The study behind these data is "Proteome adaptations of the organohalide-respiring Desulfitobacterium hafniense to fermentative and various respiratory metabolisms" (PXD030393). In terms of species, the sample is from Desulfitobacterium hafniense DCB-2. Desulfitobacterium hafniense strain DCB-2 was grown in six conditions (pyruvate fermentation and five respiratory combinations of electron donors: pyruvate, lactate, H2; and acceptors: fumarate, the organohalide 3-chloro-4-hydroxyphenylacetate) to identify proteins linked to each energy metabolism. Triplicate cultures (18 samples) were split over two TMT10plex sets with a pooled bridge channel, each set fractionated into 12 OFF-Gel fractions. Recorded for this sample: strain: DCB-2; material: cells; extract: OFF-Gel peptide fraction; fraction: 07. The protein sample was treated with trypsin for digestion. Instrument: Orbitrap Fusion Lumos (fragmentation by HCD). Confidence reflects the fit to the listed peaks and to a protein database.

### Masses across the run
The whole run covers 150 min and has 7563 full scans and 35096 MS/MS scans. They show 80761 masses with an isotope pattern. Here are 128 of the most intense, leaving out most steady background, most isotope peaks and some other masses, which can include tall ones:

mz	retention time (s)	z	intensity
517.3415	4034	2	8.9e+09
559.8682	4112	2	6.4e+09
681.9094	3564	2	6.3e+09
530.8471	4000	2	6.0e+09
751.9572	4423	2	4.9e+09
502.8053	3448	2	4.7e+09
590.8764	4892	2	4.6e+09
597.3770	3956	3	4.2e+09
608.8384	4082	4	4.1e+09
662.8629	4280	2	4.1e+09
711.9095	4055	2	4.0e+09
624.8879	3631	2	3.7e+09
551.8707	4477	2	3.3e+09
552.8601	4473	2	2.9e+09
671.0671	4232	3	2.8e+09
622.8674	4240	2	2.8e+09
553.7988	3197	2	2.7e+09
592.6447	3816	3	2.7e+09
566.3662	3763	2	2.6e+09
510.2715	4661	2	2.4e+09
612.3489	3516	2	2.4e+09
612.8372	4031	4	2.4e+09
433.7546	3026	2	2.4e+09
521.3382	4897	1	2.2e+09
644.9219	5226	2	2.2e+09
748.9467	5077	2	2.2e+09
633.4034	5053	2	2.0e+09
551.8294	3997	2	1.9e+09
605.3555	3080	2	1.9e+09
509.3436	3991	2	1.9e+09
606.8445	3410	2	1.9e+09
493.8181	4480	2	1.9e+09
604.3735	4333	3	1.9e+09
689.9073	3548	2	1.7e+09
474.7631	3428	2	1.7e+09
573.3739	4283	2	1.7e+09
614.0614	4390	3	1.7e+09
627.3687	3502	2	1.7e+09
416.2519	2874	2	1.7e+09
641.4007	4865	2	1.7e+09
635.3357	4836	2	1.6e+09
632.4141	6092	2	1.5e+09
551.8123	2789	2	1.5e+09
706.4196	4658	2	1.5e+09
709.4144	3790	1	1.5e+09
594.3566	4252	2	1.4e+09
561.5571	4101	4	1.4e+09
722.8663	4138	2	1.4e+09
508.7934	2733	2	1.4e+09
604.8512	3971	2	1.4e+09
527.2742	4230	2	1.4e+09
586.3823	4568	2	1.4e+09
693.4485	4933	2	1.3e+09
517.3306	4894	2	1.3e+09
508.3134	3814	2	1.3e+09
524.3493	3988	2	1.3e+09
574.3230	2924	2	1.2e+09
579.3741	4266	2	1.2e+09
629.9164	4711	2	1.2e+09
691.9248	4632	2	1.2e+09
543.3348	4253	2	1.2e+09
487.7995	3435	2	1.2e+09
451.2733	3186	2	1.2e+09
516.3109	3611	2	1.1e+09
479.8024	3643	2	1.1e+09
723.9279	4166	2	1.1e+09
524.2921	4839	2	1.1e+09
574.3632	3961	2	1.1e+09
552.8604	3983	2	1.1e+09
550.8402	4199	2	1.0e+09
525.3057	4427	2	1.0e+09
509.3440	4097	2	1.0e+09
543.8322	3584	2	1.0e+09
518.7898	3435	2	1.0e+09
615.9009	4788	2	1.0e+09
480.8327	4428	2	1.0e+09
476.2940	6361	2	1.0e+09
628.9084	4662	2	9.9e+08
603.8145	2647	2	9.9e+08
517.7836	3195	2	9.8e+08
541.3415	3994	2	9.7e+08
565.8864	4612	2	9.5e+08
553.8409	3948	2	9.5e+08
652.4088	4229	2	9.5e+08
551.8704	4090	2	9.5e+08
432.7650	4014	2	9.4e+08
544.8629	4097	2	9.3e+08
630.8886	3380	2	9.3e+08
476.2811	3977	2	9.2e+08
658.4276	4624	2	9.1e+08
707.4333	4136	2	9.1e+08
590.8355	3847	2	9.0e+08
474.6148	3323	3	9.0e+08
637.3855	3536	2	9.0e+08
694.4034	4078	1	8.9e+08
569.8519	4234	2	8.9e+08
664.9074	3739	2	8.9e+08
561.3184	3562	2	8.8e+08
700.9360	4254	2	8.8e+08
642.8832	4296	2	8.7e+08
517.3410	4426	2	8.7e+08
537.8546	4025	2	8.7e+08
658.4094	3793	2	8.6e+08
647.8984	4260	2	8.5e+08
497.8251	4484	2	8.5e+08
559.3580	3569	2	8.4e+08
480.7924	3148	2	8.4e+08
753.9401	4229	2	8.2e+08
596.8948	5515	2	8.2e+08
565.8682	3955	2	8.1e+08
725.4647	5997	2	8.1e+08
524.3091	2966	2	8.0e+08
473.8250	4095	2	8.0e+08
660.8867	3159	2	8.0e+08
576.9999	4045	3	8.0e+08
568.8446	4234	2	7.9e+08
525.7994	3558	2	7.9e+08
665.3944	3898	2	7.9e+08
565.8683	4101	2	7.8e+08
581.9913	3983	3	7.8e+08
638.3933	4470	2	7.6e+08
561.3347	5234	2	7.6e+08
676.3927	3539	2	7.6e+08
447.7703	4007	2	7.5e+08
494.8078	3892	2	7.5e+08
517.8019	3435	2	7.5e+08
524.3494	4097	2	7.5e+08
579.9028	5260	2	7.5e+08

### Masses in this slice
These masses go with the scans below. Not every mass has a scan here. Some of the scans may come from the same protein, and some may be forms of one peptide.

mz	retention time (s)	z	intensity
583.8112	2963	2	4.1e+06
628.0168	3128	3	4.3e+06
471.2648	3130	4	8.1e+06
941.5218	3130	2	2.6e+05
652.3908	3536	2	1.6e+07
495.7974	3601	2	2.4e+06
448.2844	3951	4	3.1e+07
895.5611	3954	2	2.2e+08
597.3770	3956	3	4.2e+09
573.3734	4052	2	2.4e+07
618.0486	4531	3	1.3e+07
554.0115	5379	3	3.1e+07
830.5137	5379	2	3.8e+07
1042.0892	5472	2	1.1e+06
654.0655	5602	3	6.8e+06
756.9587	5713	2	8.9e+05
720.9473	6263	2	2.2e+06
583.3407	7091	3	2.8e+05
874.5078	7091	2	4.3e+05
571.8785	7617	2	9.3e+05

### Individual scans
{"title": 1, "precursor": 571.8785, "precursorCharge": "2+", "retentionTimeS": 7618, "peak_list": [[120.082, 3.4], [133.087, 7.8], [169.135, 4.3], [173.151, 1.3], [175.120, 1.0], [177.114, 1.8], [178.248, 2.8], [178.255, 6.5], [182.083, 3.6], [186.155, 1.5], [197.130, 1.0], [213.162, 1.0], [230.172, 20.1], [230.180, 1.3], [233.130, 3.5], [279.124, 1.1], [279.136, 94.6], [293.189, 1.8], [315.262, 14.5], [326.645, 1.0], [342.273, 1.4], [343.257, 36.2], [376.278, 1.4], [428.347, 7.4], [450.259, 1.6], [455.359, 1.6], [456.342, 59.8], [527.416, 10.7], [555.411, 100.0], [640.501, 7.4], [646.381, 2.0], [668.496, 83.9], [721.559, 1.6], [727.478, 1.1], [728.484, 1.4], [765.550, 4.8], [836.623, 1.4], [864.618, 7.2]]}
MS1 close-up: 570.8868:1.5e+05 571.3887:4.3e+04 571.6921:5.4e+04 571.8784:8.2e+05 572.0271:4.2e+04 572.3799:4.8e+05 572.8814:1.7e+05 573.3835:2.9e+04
Peptide: (tmt)-IIVIPVPY (confident)
Ion assignments:
169.14: internal-PV-CO
182.08: y1
197.13: internal-PV
213.16: internal-IV
230.17: whole tag
279.14: y2
315.26: a1
343.26: b1
428.35: a2
456.34: b2
527.42: a3
555.41: b3
640.50: a4
668.50: b4
765.55: b5
836.62: a6
864.62: b6

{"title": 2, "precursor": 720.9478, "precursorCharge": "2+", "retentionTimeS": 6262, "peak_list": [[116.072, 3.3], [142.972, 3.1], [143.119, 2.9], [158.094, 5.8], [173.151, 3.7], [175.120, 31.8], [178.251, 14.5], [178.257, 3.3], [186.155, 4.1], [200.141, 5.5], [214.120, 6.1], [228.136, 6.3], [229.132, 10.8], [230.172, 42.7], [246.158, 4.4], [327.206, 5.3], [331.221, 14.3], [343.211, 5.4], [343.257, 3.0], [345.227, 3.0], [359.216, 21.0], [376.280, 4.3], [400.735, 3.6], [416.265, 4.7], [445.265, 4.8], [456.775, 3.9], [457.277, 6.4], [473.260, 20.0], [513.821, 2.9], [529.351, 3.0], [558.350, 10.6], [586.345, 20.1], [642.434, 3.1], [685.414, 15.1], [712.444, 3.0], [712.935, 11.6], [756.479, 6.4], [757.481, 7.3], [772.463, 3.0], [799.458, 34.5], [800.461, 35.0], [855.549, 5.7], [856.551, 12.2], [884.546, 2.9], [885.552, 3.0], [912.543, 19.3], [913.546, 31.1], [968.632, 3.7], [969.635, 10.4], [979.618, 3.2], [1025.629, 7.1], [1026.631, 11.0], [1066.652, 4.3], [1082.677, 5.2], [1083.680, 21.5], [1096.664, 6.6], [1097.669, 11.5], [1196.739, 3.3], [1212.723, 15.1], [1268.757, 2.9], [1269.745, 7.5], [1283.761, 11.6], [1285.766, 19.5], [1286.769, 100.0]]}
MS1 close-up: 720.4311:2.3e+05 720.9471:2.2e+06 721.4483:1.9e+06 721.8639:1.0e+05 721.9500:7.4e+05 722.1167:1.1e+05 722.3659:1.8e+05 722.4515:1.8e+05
Peptide: (tmt)-ENLVNLIAVAR (confident)
Ion assignments:
158.09: y1-NH3
175.12: y1
229.13: y2-NH3
230.17: whole tag
246.16: y2
327.21: internal-NLV
331.22: a1
345.23: y3
359.22: b1
416.27: y4
445.27: a2
473.26: b2
529.35: y5
558.35: a3
586.35: b3
642.43: y6
685.41: b4
756.48: y7
799.46: b5
800.46: b5 13C
855.55: y8
884.55: a6
885.55: a6 13C
912.54: b6
968.63: y9
1025.63: b7
1082.68: y10
1096.66: b8

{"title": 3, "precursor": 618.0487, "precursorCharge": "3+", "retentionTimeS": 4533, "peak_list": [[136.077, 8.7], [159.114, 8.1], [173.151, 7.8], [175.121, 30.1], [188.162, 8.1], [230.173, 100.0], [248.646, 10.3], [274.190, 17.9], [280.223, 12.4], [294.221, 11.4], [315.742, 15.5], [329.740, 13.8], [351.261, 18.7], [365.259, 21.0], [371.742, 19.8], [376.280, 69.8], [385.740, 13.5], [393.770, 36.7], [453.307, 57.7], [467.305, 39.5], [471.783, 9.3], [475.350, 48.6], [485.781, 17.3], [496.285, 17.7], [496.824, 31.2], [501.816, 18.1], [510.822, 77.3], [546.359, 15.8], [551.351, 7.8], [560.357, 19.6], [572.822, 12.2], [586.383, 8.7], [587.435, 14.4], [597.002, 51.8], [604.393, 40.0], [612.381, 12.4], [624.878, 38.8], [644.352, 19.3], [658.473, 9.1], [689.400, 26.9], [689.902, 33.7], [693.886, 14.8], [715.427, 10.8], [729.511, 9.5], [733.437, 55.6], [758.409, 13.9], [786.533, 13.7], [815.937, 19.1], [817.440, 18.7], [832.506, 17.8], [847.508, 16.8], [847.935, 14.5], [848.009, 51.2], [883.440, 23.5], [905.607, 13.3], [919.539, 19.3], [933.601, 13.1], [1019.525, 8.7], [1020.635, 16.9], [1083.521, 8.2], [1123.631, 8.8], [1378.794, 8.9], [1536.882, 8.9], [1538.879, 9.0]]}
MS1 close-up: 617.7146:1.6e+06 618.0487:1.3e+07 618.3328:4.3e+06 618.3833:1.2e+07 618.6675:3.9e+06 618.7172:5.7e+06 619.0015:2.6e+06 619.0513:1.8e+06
Peptide: (tmt)-K(tmt)AAGFSVEEVK(tmt) (confident)
Ion assignments:
230.17: whole tag
294.22: b1++
329.74: b2++
365.26: b3++
376.28: y1
393.77: b4++
467.31: b5++
475.35: y2
501.82: b6-H2O++
510.82: b6++
551.35: b7-H2O++
560.36: b7++
586.38: y3-H2O
587.44: b1
604.39: y3
624.88: b8++
658.47: b2
689.40: b9++
689.90: b9++ 13C
715.43: y4-H2O
729.51: b3
733.44: y4
786.53: b4
832.51: y5
905.61: a5
919.54: y6
933.60: b5
1020.64: b6
1123.63: y8

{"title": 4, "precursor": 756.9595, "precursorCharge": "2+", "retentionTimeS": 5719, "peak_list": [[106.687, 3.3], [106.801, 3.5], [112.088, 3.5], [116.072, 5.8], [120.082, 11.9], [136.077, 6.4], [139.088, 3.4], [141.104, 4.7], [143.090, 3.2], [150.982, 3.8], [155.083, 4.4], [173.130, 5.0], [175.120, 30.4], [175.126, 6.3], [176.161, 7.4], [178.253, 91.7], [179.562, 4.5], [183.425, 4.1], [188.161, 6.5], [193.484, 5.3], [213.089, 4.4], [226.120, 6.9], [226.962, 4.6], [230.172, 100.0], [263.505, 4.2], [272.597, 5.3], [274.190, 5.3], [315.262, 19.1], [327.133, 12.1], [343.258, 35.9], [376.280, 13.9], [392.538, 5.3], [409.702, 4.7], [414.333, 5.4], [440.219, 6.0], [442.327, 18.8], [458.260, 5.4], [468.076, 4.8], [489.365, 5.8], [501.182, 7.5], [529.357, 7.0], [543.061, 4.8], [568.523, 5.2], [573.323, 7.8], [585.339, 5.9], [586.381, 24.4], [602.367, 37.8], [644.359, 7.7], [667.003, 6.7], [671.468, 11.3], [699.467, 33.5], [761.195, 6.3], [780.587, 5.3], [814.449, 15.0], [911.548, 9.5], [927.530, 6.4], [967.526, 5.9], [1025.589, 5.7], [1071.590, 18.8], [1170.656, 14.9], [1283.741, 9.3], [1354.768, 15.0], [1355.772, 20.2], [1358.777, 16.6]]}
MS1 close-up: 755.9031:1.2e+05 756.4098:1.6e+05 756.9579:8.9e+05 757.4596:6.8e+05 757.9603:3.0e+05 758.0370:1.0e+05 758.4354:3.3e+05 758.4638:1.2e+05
Peptide: (tmt)-LVSGLPDNLTVR (confident)
Ion assignments:
112.09: immonium R-NH3
175.12: y1
230.17: whole tag
274.19: y2
315.26: a1
327.13: internal-PDN
343.26: b1
414.33: a2
440.22: internal-LPDN
442.33: b2
529.36: b3
585.34: y5-NH3
586.38: b4
602.37: y5
671.47: a5
699.47: b5
814.45: y7
911.55: b7
927.53: y8
967.53: y9-NH3
1025.59: b8
1071.59: y10
1170.66: y11

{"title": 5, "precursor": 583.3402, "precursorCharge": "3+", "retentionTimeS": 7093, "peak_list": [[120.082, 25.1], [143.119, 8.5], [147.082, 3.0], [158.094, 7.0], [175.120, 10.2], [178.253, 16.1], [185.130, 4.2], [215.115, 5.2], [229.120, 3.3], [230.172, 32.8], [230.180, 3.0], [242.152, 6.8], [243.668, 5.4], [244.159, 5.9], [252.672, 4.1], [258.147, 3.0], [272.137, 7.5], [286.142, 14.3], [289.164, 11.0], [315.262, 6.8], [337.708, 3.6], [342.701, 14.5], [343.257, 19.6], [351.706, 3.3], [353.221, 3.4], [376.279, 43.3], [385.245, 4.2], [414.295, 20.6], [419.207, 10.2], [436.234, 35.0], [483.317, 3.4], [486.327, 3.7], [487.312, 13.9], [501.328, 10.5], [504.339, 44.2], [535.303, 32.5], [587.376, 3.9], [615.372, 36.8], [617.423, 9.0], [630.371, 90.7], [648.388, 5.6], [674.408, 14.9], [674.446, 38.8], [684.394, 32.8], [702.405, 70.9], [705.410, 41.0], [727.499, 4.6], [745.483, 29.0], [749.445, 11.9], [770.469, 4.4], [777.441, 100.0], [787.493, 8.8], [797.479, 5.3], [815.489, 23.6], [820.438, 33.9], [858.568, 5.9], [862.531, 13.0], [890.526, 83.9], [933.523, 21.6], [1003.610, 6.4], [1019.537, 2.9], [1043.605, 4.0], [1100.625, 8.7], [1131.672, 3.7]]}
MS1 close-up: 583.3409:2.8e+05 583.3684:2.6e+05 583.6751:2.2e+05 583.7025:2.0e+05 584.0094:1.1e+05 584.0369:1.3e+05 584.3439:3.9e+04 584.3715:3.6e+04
Peptide: (tmt)-LASNSLLDGLVFGGR (confident)
Ion assignments:
120.08: immonium F
158.09: y1-NH3
175.12: y1
215.12: y2-NH3
229.12: internal-LD
230.17: whole tag
272.14: y3-NH3
286.14: internal-LDG
289.16: y3
315.26: a1
343.26: b1
414.30: b2
419.21: y4-NH3
436.23: y4
483.32: b3-H2O
501.33: b3
535.30: y5
587.38: a4
615.37: b4
648.39: y6
674.41: a5
684.39: b5-H2O
702.41: b5
705.41: y7
787.49: a6
797.48: b6-H2O
815.49: b6
820.44: y8
933.52: y9
1043.61: b8
1100.63: b9

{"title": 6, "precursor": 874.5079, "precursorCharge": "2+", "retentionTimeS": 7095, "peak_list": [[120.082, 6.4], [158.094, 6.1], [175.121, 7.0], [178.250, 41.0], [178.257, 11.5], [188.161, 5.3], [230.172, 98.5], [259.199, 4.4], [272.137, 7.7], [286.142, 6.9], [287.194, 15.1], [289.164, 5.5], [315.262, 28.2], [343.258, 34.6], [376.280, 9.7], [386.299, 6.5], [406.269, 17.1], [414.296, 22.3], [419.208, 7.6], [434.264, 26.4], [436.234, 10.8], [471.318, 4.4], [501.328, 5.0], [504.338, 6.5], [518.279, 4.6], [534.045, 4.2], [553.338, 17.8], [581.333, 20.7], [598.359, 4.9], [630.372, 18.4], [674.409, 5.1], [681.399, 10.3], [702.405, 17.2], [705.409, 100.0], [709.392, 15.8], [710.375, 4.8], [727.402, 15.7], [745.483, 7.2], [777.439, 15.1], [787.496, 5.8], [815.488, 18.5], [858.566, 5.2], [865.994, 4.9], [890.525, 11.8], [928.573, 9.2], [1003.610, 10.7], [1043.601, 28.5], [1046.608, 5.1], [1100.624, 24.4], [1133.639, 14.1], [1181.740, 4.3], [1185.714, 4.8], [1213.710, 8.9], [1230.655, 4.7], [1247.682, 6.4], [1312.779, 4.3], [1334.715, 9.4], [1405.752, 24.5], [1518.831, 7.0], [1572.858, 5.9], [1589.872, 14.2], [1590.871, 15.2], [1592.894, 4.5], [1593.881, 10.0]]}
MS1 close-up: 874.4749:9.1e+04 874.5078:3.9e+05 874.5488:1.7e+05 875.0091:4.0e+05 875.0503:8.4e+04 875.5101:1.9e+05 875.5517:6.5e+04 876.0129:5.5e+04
Same neutral mass as scan 5, in a different charge state and at about the same time. Shared peaks include scan 5's b5, b6, b8, b9, y1, y3, y4 and y7.
Peptide: (tmt)-LASNSLLDGLVFGGR (confident)
Ion assignments:
120.08: immonium F
158.09: y1-NH3
175.12: y1
230.17: whole tag
272.14: y3-NH3
286.14: internal-LDG
289.16: y3
315.26: a1
343.26: b1
386.30: a2
414.30: b2
419.21: y4-NH3
436.23: y4
501.33: b3
518.28: y5-NH3
674.41: a5
702.41: b5
705.41: y7
787.50: a6
815.49: b6
865.99: parent-NH3++
928.57: b7
1043.60: b8
1046.61: y10
1100.62: b9
1133.64: y11
1185.71: a10
1213.71: b10
1230.66: y12-NH3
1247.68: y12
1312.78: b11
1334.72: y13
1405.75: y14

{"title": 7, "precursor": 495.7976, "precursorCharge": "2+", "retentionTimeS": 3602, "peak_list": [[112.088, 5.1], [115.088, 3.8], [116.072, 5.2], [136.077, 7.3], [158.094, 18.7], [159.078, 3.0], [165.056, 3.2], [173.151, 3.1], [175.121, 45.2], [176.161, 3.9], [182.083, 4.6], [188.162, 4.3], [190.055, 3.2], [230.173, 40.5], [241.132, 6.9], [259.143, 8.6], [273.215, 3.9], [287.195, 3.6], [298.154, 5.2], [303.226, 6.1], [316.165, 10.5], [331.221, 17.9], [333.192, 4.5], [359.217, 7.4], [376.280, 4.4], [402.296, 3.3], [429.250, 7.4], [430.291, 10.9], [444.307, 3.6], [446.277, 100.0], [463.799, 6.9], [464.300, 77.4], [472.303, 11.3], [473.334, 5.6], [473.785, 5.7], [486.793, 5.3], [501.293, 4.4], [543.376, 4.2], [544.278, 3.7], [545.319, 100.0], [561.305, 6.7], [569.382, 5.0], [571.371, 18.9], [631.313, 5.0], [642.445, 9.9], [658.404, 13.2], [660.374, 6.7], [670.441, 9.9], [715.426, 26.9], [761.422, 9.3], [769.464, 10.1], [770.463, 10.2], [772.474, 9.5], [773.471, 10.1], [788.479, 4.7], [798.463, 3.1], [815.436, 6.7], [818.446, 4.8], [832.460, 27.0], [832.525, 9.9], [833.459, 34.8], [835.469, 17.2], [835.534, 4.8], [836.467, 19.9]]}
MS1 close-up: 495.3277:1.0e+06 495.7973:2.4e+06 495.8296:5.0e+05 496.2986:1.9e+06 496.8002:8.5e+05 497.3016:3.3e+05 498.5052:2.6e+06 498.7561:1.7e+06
Peptide: (tmt)-TVDLGTR (confident)
Ion assignments:
112.09: immonium R-NH3
158.09: y1-NH3
159.08: internal-GT
175.12: y1
230.17: whole tag
259.14: y2-NH3
303.23: a1
316.17: y3-NH3
331.22: b1
333.19: y3
402.30: a2
429.25: y4-NH3
430.29: b2
446.28: y4
486.79: parent-H2O++
544.28: y5-NH3
545.32: b3
561.31: y5
658.40: b4
660.37: y6
715.43: b5
798.46: b6-H2O

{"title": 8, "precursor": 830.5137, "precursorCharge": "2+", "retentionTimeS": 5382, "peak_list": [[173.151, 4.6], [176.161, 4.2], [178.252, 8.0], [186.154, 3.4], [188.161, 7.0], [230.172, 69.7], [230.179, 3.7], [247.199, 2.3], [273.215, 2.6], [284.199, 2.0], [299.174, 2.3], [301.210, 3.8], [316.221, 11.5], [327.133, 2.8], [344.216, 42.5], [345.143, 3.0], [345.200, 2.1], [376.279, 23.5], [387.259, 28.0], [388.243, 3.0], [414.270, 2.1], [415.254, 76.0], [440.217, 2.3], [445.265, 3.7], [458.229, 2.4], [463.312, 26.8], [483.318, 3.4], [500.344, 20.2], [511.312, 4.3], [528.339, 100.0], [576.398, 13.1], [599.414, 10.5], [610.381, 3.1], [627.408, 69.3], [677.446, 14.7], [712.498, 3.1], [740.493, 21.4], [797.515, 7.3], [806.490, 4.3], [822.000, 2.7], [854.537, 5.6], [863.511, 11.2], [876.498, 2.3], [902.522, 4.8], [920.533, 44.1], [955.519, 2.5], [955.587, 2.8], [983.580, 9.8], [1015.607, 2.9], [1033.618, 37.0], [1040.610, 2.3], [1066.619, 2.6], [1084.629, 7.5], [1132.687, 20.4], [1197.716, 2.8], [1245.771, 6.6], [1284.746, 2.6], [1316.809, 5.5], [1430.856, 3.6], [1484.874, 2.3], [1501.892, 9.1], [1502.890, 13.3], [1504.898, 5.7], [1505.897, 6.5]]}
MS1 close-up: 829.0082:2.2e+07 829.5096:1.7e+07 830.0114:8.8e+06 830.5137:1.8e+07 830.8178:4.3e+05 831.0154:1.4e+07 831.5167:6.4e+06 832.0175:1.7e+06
Peptide: (tmt)-NALVIGGETLSK(tmt) (confident)
Ion assignments:
230.17: whole tag
284.20: internal-ALV
316.22: a1
344.22: b1
345.14: internal-GGET
376.28: y1
387.26: a2
415.25: b2
463.31: y2
500.34: a3
511.31: b3-NH3
528.34: b3
576.40: y3
599.41: a4
610.38: b4-NH3
627.41: b4
677.45: y4
712.50: a5
740.49: b5
797.52: b6
806.49: y5
822.00: parent-NH3++
854.54: b7
863.51: y6
902.52: y7-H2O
920.53: y7
955.59: a8
983.58: b8
1015.61: y8-H2O
1033.62: y8
1066.62: b9-H2O
1084.63: b9
1132.69: y9
1197.72: b10
1245.77: y10
1284.75: b11
1316.81: y11

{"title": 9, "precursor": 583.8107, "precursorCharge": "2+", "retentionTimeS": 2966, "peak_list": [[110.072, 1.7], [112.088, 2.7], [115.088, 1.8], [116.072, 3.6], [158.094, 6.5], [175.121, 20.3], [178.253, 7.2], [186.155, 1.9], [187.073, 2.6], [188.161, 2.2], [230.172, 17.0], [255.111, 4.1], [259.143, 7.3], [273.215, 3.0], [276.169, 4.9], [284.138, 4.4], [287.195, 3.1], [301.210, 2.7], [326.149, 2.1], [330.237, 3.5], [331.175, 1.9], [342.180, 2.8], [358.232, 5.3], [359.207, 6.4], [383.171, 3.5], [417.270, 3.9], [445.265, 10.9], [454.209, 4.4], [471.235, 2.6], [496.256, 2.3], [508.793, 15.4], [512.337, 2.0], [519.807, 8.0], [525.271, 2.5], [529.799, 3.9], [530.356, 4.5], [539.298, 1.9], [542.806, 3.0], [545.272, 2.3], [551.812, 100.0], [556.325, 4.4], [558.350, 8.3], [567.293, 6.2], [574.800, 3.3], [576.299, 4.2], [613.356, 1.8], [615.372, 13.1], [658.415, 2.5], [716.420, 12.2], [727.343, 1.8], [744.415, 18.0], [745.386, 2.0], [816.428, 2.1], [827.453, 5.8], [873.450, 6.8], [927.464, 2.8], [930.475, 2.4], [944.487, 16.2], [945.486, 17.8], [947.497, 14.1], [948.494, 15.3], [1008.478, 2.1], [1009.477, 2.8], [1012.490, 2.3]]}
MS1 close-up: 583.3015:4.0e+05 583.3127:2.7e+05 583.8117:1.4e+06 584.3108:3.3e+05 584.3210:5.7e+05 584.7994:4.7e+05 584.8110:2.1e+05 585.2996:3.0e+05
Peptide: (tmt)-GASLGEM(ox)TR (confident)
Ion assignments:
112.09: immonium R-NH3
158.09: y1-NH3
175.12: y1
230.17: whole tag
259.14: y2-NH3
276.17: y2
287.20: b1
330.24: a2
358.23: b2
359.21: y3-CH4SO
417.27: a3
445.27: b3
530.36: a4
545.27: y5-CH4SO
551.81: parent-CH4SO++
558.35: b4
574.80: parent-H2O++
615.37: b5
716.42: a6
744.42: b6
745.39: y7-CH4SO
816.43: y8-CH4SO
827.45: b7-CH4SO
873.45: b7-H2O

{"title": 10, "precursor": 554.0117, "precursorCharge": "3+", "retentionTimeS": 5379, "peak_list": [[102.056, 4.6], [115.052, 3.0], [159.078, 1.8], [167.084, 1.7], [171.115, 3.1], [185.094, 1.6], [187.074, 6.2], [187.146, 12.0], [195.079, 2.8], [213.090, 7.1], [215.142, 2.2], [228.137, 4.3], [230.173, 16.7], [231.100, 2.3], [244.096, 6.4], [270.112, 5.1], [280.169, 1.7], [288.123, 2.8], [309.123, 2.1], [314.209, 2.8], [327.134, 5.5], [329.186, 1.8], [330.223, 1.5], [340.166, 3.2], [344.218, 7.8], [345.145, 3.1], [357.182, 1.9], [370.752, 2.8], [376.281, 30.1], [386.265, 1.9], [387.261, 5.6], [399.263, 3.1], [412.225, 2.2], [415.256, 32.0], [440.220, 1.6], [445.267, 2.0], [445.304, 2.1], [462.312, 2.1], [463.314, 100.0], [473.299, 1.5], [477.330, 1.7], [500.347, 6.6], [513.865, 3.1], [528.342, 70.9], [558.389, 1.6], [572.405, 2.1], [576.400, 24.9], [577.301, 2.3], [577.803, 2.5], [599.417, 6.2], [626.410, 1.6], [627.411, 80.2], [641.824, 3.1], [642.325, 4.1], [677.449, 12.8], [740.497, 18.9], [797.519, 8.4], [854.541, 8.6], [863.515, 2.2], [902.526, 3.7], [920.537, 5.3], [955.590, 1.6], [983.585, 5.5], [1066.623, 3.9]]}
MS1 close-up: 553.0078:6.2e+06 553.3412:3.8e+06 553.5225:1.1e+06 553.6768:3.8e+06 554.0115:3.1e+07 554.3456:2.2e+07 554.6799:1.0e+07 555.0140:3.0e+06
The same neutral mass as scan 8, in a different charge state and at about the same time. The peaks in common include that scan's b7, b8, y1, y2, y3, y4, y6 and y7.
Peptide: (tmt)-NALVIGGETLSK(tmt) (confident)
Ion assignments:
102.06: immonium E
115.05: internal-GG
159.08: internal-GE-CO
171.12: internal-IG
187.07: internal-GE
187.15: internal-TL-CO
213.09: internal-ET-H2O
215.14: internal-TL
228.14: internal-IGG
230.17: whole tag
231.10: internal-ET
244.10: internal-GGE
270.11: internal-GET-H2O
288.12: internal-GET
330.22: y4-H2O++
344.22: b1
345.15: internal-GGET
357.18: internal-IGGE
376.28: y1
387.26: a2
415.26: b2
445.30: y2-H2O
463.31: y2
500.35: a3
528.34: b3
558.39: y3-H2O
576.40: y3
599.42: a4
627.41: b4
677.45: y4
740.50: b5
797.52: b6
854.54: b7
863.52: y6
902.53: y7-H2O
920.54: y7
955.59: a8
983.59: b8
1066.62: b9-H2O

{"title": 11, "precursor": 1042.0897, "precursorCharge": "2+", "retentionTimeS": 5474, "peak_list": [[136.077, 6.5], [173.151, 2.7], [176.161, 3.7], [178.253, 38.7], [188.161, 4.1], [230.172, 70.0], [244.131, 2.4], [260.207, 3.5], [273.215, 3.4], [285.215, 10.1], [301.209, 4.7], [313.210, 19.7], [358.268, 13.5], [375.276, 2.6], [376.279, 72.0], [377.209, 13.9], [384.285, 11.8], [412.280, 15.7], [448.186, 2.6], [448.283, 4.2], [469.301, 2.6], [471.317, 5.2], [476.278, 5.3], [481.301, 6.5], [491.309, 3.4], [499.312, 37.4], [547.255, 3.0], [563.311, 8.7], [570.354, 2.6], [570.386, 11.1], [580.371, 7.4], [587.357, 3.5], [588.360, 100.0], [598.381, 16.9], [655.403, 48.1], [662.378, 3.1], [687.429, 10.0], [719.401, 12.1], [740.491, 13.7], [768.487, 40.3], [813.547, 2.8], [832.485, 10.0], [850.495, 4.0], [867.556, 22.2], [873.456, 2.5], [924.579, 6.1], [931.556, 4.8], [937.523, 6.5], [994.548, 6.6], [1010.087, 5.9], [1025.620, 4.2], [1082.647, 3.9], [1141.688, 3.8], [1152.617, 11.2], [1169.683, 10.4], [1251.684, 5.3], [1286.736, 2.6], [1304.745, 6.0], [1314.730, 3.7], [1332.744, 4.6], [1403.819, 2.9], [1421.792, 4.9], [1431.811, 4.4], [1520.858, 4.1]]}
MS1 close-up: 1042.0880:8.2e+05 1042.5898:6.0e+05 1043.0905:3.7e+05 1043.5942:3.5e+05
Peptide: (tmt)-M(ox)VSVGIVGTGSYVPDK(tmt) (confident)
Ion assignments:
136.08: immonium Y
230.17: whole tag
244.13: internal-SVG
358.27: y1-H2O
376.28: y1
377.21: b1
412.28: b2-CH4SO
448.28: a2
476.28: b2
491.31: y2
499.31: b3-CH4SO
563.31: b3
570.35: y3-H2O
588.36: y3
598.38: b4-CH4SO
655.40: b5-CH4SO
662.38: b4
687.43: y4
719.40: b5
768.49: b6-CH4SO
832.49: b6
850.50: y5
867.56: b7-CH4SO
924.58: b8-CH4SO
931.56: b7
937.52: y6
994.55: y7
1010.09: parent-CH4SO++
1025.62: b9-CH4SO
1082.65: b10-CH4SO
1152.62: y9
1169.68: b11-CH4SO
1251.68: y10
1332.74: b12-CH4SO
1421.79: y12
1431.81: b13-CH4SO
1520.86: y13

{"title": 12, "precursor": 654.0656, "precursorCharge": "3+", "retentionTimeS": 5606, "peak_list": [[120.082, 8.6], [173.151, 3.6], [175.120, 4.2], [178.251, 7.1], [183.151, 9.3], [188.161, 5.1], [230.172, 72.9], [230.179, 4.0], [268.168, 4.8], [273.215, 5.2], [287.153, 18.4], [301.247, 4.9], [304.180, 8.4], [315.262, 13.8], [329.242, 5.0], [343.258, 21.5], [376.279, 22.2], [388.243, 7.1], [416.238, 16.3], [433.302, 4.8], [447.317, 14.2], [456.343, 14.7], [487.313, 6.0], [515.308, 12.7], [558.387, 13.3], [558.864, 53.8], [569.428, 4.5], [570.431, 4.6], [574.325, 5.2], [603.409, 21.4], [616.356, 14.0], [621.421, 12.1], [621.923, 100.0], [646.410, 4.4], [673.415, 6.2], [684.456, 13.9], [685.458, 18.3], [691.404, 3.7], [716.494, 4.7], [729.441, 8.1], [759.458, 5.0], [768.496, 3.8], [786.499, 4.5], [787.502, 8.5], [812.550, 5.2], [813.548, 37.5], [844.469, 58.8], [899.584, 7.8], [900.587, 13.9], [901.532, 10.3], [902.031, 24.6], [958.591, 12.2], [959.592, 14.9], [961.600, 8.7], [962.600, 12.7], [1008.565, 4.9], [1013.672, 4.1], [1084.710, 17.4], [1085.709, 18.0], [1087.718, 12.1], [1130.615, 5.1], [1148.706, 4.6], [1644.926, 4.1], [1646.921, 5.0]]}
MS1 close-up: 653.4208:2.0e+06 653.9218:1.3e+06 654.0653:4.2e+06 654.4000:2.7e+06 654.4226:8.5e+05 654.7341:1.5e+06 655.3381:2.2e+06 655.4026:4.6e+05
Peptide: (tmt)-GEVTLDFRPIGVAK(tmt) (confident)
Ion assignments:
120.08: immonium F
230.17: whole tag
268.17: internal-PIG
376.28: y1
388.24: a2
416.24: b2
447.32: y2
487.31: a3
515.31: b3
558.86: y8++
574.33: b8++
603.41: y4
616.36: b4
716.49: y5
729.44: b5
813.55: y6
844.47: b6
1130.62: b8-NH3

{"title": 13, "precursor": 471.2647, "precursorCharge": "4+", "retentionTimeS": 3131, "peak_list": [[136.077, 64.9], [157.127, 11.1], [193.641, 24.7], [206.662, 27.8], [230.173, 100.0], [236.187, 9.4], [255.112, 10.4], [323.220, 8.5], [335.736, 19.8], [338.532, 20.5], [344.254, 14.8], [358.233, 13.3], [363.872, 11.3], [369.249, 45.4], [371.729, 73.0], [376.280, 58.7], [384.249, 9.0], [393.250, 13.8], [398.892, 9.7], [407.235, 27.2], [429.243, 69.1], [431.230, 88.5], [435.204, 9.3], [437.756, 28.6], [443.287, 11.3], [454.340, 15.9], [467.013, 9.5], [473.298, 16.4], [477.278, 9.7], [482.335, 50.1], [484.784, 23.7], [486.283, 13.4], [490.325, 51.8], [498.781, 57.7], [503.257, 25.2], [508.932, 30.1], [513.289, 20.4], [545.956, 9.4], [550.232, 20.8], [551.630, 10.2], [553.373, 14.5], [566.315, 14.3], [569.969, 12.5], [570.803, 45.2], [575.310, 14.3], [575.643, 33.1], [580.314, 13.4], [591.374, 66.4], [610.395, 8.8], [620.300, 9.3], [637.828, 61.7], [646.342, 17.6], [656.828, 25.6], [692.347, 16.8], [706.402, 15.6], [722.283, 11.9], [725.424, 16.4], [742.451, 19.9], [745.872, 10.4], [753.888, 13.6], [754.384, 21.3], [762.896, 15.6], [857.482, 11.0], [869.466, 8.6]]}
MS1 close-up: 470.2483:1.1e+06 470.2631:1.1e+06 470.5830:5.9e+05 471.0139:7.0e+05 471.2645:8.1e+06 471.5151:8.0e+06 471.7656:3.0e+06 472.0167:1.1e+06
Peptide: (tmt)-RLAGDDRYDTNK(tmt) (confident)
Ion assignments:
136.08: immonium Y
193.64: b1++
230.17: whole tag
338.53: b7+++
371.73: b5++
376.28: y1
429.24: b6++
431.23: b9+++
435.20: internal-DRY
467.01: parent-NH3++++
473.30: y2-NH3
482.34: b2-NH3
490.33: y2
498.78: b7-NH3++
513.29: y6++
550.23: internal-DDRY
553.37: b3-NH3
570.80: y7++
580.31: b8-NH3++
591.37: y3
610.40: b4-NH3
637.83: b9-NH3++
646.34: b9++
656.83: y9++
692.35: y10++
706.40: y4
725.42: b5-NH3
742.45: b5
753.89: b11++
754.38: b11++ 13C
857.48: b6
869.47: y5

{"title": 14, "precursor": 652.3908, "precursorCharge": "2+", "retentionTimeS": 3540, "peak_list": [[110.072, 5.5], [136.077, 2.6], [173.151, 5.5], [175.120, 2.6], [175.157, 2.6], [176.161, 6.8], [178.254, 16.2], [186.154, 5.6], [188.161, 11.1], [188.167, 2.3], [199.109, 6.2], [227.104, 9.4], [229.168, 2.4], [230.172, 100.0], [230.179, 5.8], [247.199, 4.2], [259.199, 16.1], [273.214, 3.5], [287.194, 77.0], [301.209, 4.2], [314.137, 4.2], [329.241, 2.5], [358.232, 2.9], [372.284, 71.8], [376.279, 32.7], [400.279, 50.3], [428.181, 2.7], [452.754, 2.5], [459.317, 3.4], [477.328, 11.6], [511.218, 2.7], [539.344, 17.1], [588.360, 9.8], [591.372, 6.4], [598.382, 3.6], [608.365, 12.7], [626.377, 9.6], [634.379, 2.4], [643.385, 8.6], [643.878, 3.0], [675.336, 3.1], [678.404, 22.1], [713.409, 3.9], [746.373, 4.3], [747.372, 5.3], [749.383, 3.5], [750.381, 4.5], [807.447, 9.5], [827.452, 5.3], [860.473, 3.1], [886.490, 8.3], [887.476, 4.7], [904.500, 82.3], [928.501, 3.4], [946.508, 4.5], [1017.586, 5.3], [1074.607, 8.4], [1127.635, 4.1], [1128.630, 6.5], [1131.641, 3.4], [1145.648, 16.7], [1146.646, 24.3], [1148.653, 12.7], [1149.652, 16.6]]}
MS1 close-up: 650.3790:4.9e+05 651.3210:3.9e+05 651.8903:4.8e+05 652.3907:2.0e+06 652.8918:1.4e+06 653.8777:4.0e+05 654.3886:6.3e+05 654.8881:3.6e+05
Peptide: (tmt)-GIPESNTK(tmt) (confident)
Ion assignments:
199.11: internal-PE-CO
227.10: internal-PE
230.17: whole tag
259.20: a1
287.19: b1
314.14: internal-PES
372.28: a2
376.28: y1
400.28: b2
428.18: internal-PESN
452.75: y6++
459.32: y2-H2O
477.33: y2
591.37: y3
598.38: a4
608.37: b4-H2O
626.38: b4
643.39: parent-H2O++
643.88: parent-NH3++
678.40: y4
713.41: b5
807.45: y5
827.45: b6
886.49: y6-H2O
887.48: y6-NH3
904.50: y6
928.50: b7
1017.59: y7

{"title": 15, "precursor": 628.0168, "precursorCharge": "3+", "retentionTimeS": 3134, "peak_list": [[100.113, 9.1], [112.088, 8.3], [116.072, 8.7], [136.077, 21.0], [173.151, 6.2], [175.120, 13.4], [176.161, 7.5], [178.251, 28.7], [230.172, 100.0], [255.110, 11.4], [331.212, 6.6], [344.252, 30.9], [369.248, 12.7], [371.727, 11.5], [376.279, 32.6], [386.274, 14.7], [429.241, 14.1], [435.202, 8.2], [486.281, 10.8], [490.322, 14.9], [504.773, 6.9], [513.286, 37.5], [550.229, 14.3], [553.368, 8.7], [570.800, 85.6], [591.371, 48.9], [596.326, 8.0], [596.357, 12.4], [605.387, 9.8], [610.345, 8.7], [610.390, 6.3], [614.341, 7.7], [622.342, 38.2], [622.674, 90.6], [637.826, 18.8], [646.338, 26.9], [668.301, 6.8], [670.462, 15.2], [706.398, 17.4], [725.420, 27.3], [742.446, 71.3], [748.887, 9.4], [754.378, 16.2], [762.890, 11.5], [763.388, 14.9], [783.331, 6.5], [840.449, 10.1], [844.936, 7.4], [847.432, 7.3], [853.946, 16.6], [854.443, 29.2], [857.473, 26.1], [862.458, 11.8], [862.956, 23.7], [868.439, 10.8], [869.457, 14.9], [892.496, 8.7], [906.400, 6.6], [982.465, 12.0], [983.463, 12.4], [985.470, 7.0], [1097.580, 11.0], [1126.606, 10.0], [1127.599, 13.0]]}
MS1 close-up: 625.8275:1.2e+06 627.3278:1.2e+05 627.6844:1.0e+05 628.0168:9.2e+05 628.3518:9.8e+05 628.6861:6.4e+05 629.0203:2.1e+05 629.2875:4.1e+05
Same neutral mass as scan 13, in a different charge state and at about the same time. Recurring here: that scan's b9++, y1, y2, y3, y4, y5, y6++ and y7++.
Peptide: (tmt)-RLAGDDRYDTNK(tmt) (confident)
Ion assignments:
112.09: immonium R-NH3
136.08: immonium Y
230.17: whole tag
371.73: b5++
376.28: y1
386.27: b1
429.24: b6++
435.20: internal-DRY
490.32: y2
504.77: y6-NH3++
513.29: y6++
550.23: internal-DDRY
553.37: b3-NH3
570.80: y7++
591.37: y3
610.39: b4-NH3
622.34: parent-NH3+++
637.83: b9-NH3++
646.34: b9++
706.40: y4
725.42: b5-NH3
742.45: b5
748.89: y11++
840.45: b6-NH3
857.47: b6
869.46: y5

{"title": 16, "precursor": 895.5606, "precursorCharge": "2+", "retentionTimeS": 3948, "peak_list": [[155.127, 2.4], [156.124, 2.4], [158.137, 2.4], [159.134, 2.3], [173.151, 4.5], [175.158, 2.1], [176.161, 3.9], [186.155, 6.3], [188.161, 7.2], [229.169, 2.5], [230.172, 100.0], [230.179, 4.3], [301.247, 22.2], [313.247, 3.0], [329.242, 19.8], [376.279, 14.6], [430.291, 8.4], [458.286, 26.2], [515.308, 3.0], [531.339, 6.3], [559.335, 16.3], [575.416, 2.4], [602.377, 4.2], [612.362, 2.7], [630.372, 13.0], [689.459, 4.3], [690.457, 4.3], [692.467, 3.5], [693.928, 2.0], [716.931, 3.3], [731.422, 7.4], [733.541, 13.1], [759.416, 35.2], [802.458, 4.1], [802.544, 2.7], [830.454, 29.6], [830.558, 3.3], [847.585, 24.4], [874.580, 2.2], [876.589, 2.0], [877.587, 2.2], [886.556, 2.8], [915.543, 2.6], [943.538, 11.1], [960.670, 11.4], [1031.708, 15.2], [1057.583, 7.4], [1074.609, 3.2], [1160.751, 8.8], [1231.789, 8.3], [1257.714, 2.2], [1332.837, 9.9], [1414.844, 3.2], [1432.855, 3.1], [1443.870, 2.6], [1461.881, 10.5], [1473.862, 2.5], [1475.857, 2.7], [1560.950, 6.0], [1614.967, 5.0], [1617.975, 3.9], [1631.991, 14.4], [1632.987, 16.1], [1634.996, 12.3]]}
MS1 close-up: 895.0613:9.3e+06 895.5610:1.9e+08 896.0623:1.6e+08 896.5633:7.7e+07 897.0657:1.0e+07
Peptide: (tmt)-VETAEAINK(tmt)K(tmt) (confident)
Ion assignments:
230.17: whole tag
301.25: a1
329.24: b1
376.28: y1
430.29: a2
458.29: b2
531.34: a3
559.34: b3
602.38: a4
612.36: b4-H2O
630.37: b4
731.42: a5
733.54: y2
759.42: b5
802.46: a6
830.45: b6
830.56: y3-NH3
847.59: y3
886.56: parent-H2O++
915.54: a7
943.54: b7
960.67: y4
1031.71: y5
1057.58: b8
1160.75: y6
1231.79: y7
1332.84: y8
1414.84: b9
1443.87: y9-H2O
1461.88: y9

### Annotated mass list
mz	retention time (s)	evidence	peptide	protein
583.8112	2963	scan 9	(tmt)-GASLGEM(ox)TR	Pyruvate phosphate dikinase PEP/pyruvate-binding (B8FPE4)
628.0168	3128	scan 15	(tmt)-RLAGDDRYDTNK(tmt)	Putative cell wall binding repeat 2-containing protein (B8FWI6)
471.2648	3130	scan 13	(tmt)-RLAGDDRYDTNK(tmt)	Putative cell wall binding repeat 2-containing protein (B8FWI6)
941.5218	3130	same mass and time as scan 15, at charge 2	(tmt)-RLAGDDRYDTNK(tmt)	Putative cell wall binding repeat 2-containing protein (B8FWI6)
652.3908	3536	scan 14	(tmt)-GIPESNTK(tmt)	L-aspartate oxidase (B8FZE2)
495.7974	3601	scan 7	(tmt)-TVDLGTR	Uncharacterized protein (B8G1S9)
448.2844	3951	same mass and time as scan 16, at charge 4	(tmt)-VETAEAINK(tmt)K(tmt)	Putative cell wall binding repeat 2-containing protein (B8FWI6)
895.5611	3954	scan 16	(tmt)-VETAEAINK(tmt)K(tmt)	Putative cell wall binding repeat 2-containing protein (B8FWI6)
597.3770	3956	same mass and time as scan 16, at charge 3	(tmt)-VETAEAINK(tmt)K(tmt)	Putative cell wall binding repeat 2-containing protein (B8FWI6)
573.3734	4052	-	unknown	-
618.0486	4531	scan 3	(tmt)-K(tmt)AAGFSVEEVK(tmt)	Putative cell wall binding repeat 2-containing protein (B8FWI6)
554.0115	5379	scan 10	(tmt)-NALVIGGETLSK(tmt)	fabH
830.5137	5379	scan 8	(tmt)-NALVIGGETLSK(tmt)	fabH
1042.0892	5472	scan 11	(tmt)-M(ox)VSVGIVGTGSYVPDK(tmt)	fabH
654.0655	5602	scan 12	(tmt)-GEVTLDFRPIGVAK(tmt)	L-aspartate oxidase (B8FZE2)
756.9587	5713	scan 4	(tmt)-LVSGLPDNLTVR	Pyruvate phosphate dikinase PEP/pyruvate-binding (B8FPE4)
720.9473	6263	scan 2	(tmt)-ENLVNLIAVAR	Putative serine protein kinase, PrkA (B8FYV6)
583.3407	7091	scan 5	(tmt)-LASNSLLDGLVFGGR	L-aspartate oxidase (B8FZE2)
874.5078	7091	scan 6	(tmt)-LASNSLLDGLVFGGR	L-aspartate oxidase (B8FZE2)
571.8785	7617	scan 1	(tmt)-IIVIPVPY	Putative serine protein kinase, PrkA (B8FYV6)

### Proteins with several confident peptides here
- Scans 1 and 2: 2 peptides of Putative serine protein kinase, PrkA (Dhaf_3006, B8FYV6). These scans cover residues 315-322 and 457-467 of its 633 residues.
- Scans 3, 13, 15 and 16: 3 peptides of Putative cell wall binding repeat 2-containing protein (Dhaf_4483, B8FWI6). These scans cover residues 124-134, 139-148 and 213-224 of its 1135 residues.
- Scans 4 and 9: 2 peptides of Pyruvate phosphate dikinase PEP/pyruvate-binding (Dhaf_1622, B8FPE4). These scans cover residues 22-30 and 532-543 of its 891 residues.
- Scans 5, 6, 12 and 14: 3 peptides of L-aspartate oxidase (Dhaf_0157, B8FZE2). These scans cover residues 49-56, 302-315 and 382-396 of its 541 residues.
- Scans 8, 10 and 11: 2 peptides of Beta-ketoacyl-[acyl-carrier-protein] synthase III (fabH, B8FRS6). These scans cover residues 1-16 and 134-145 of its 331 residues.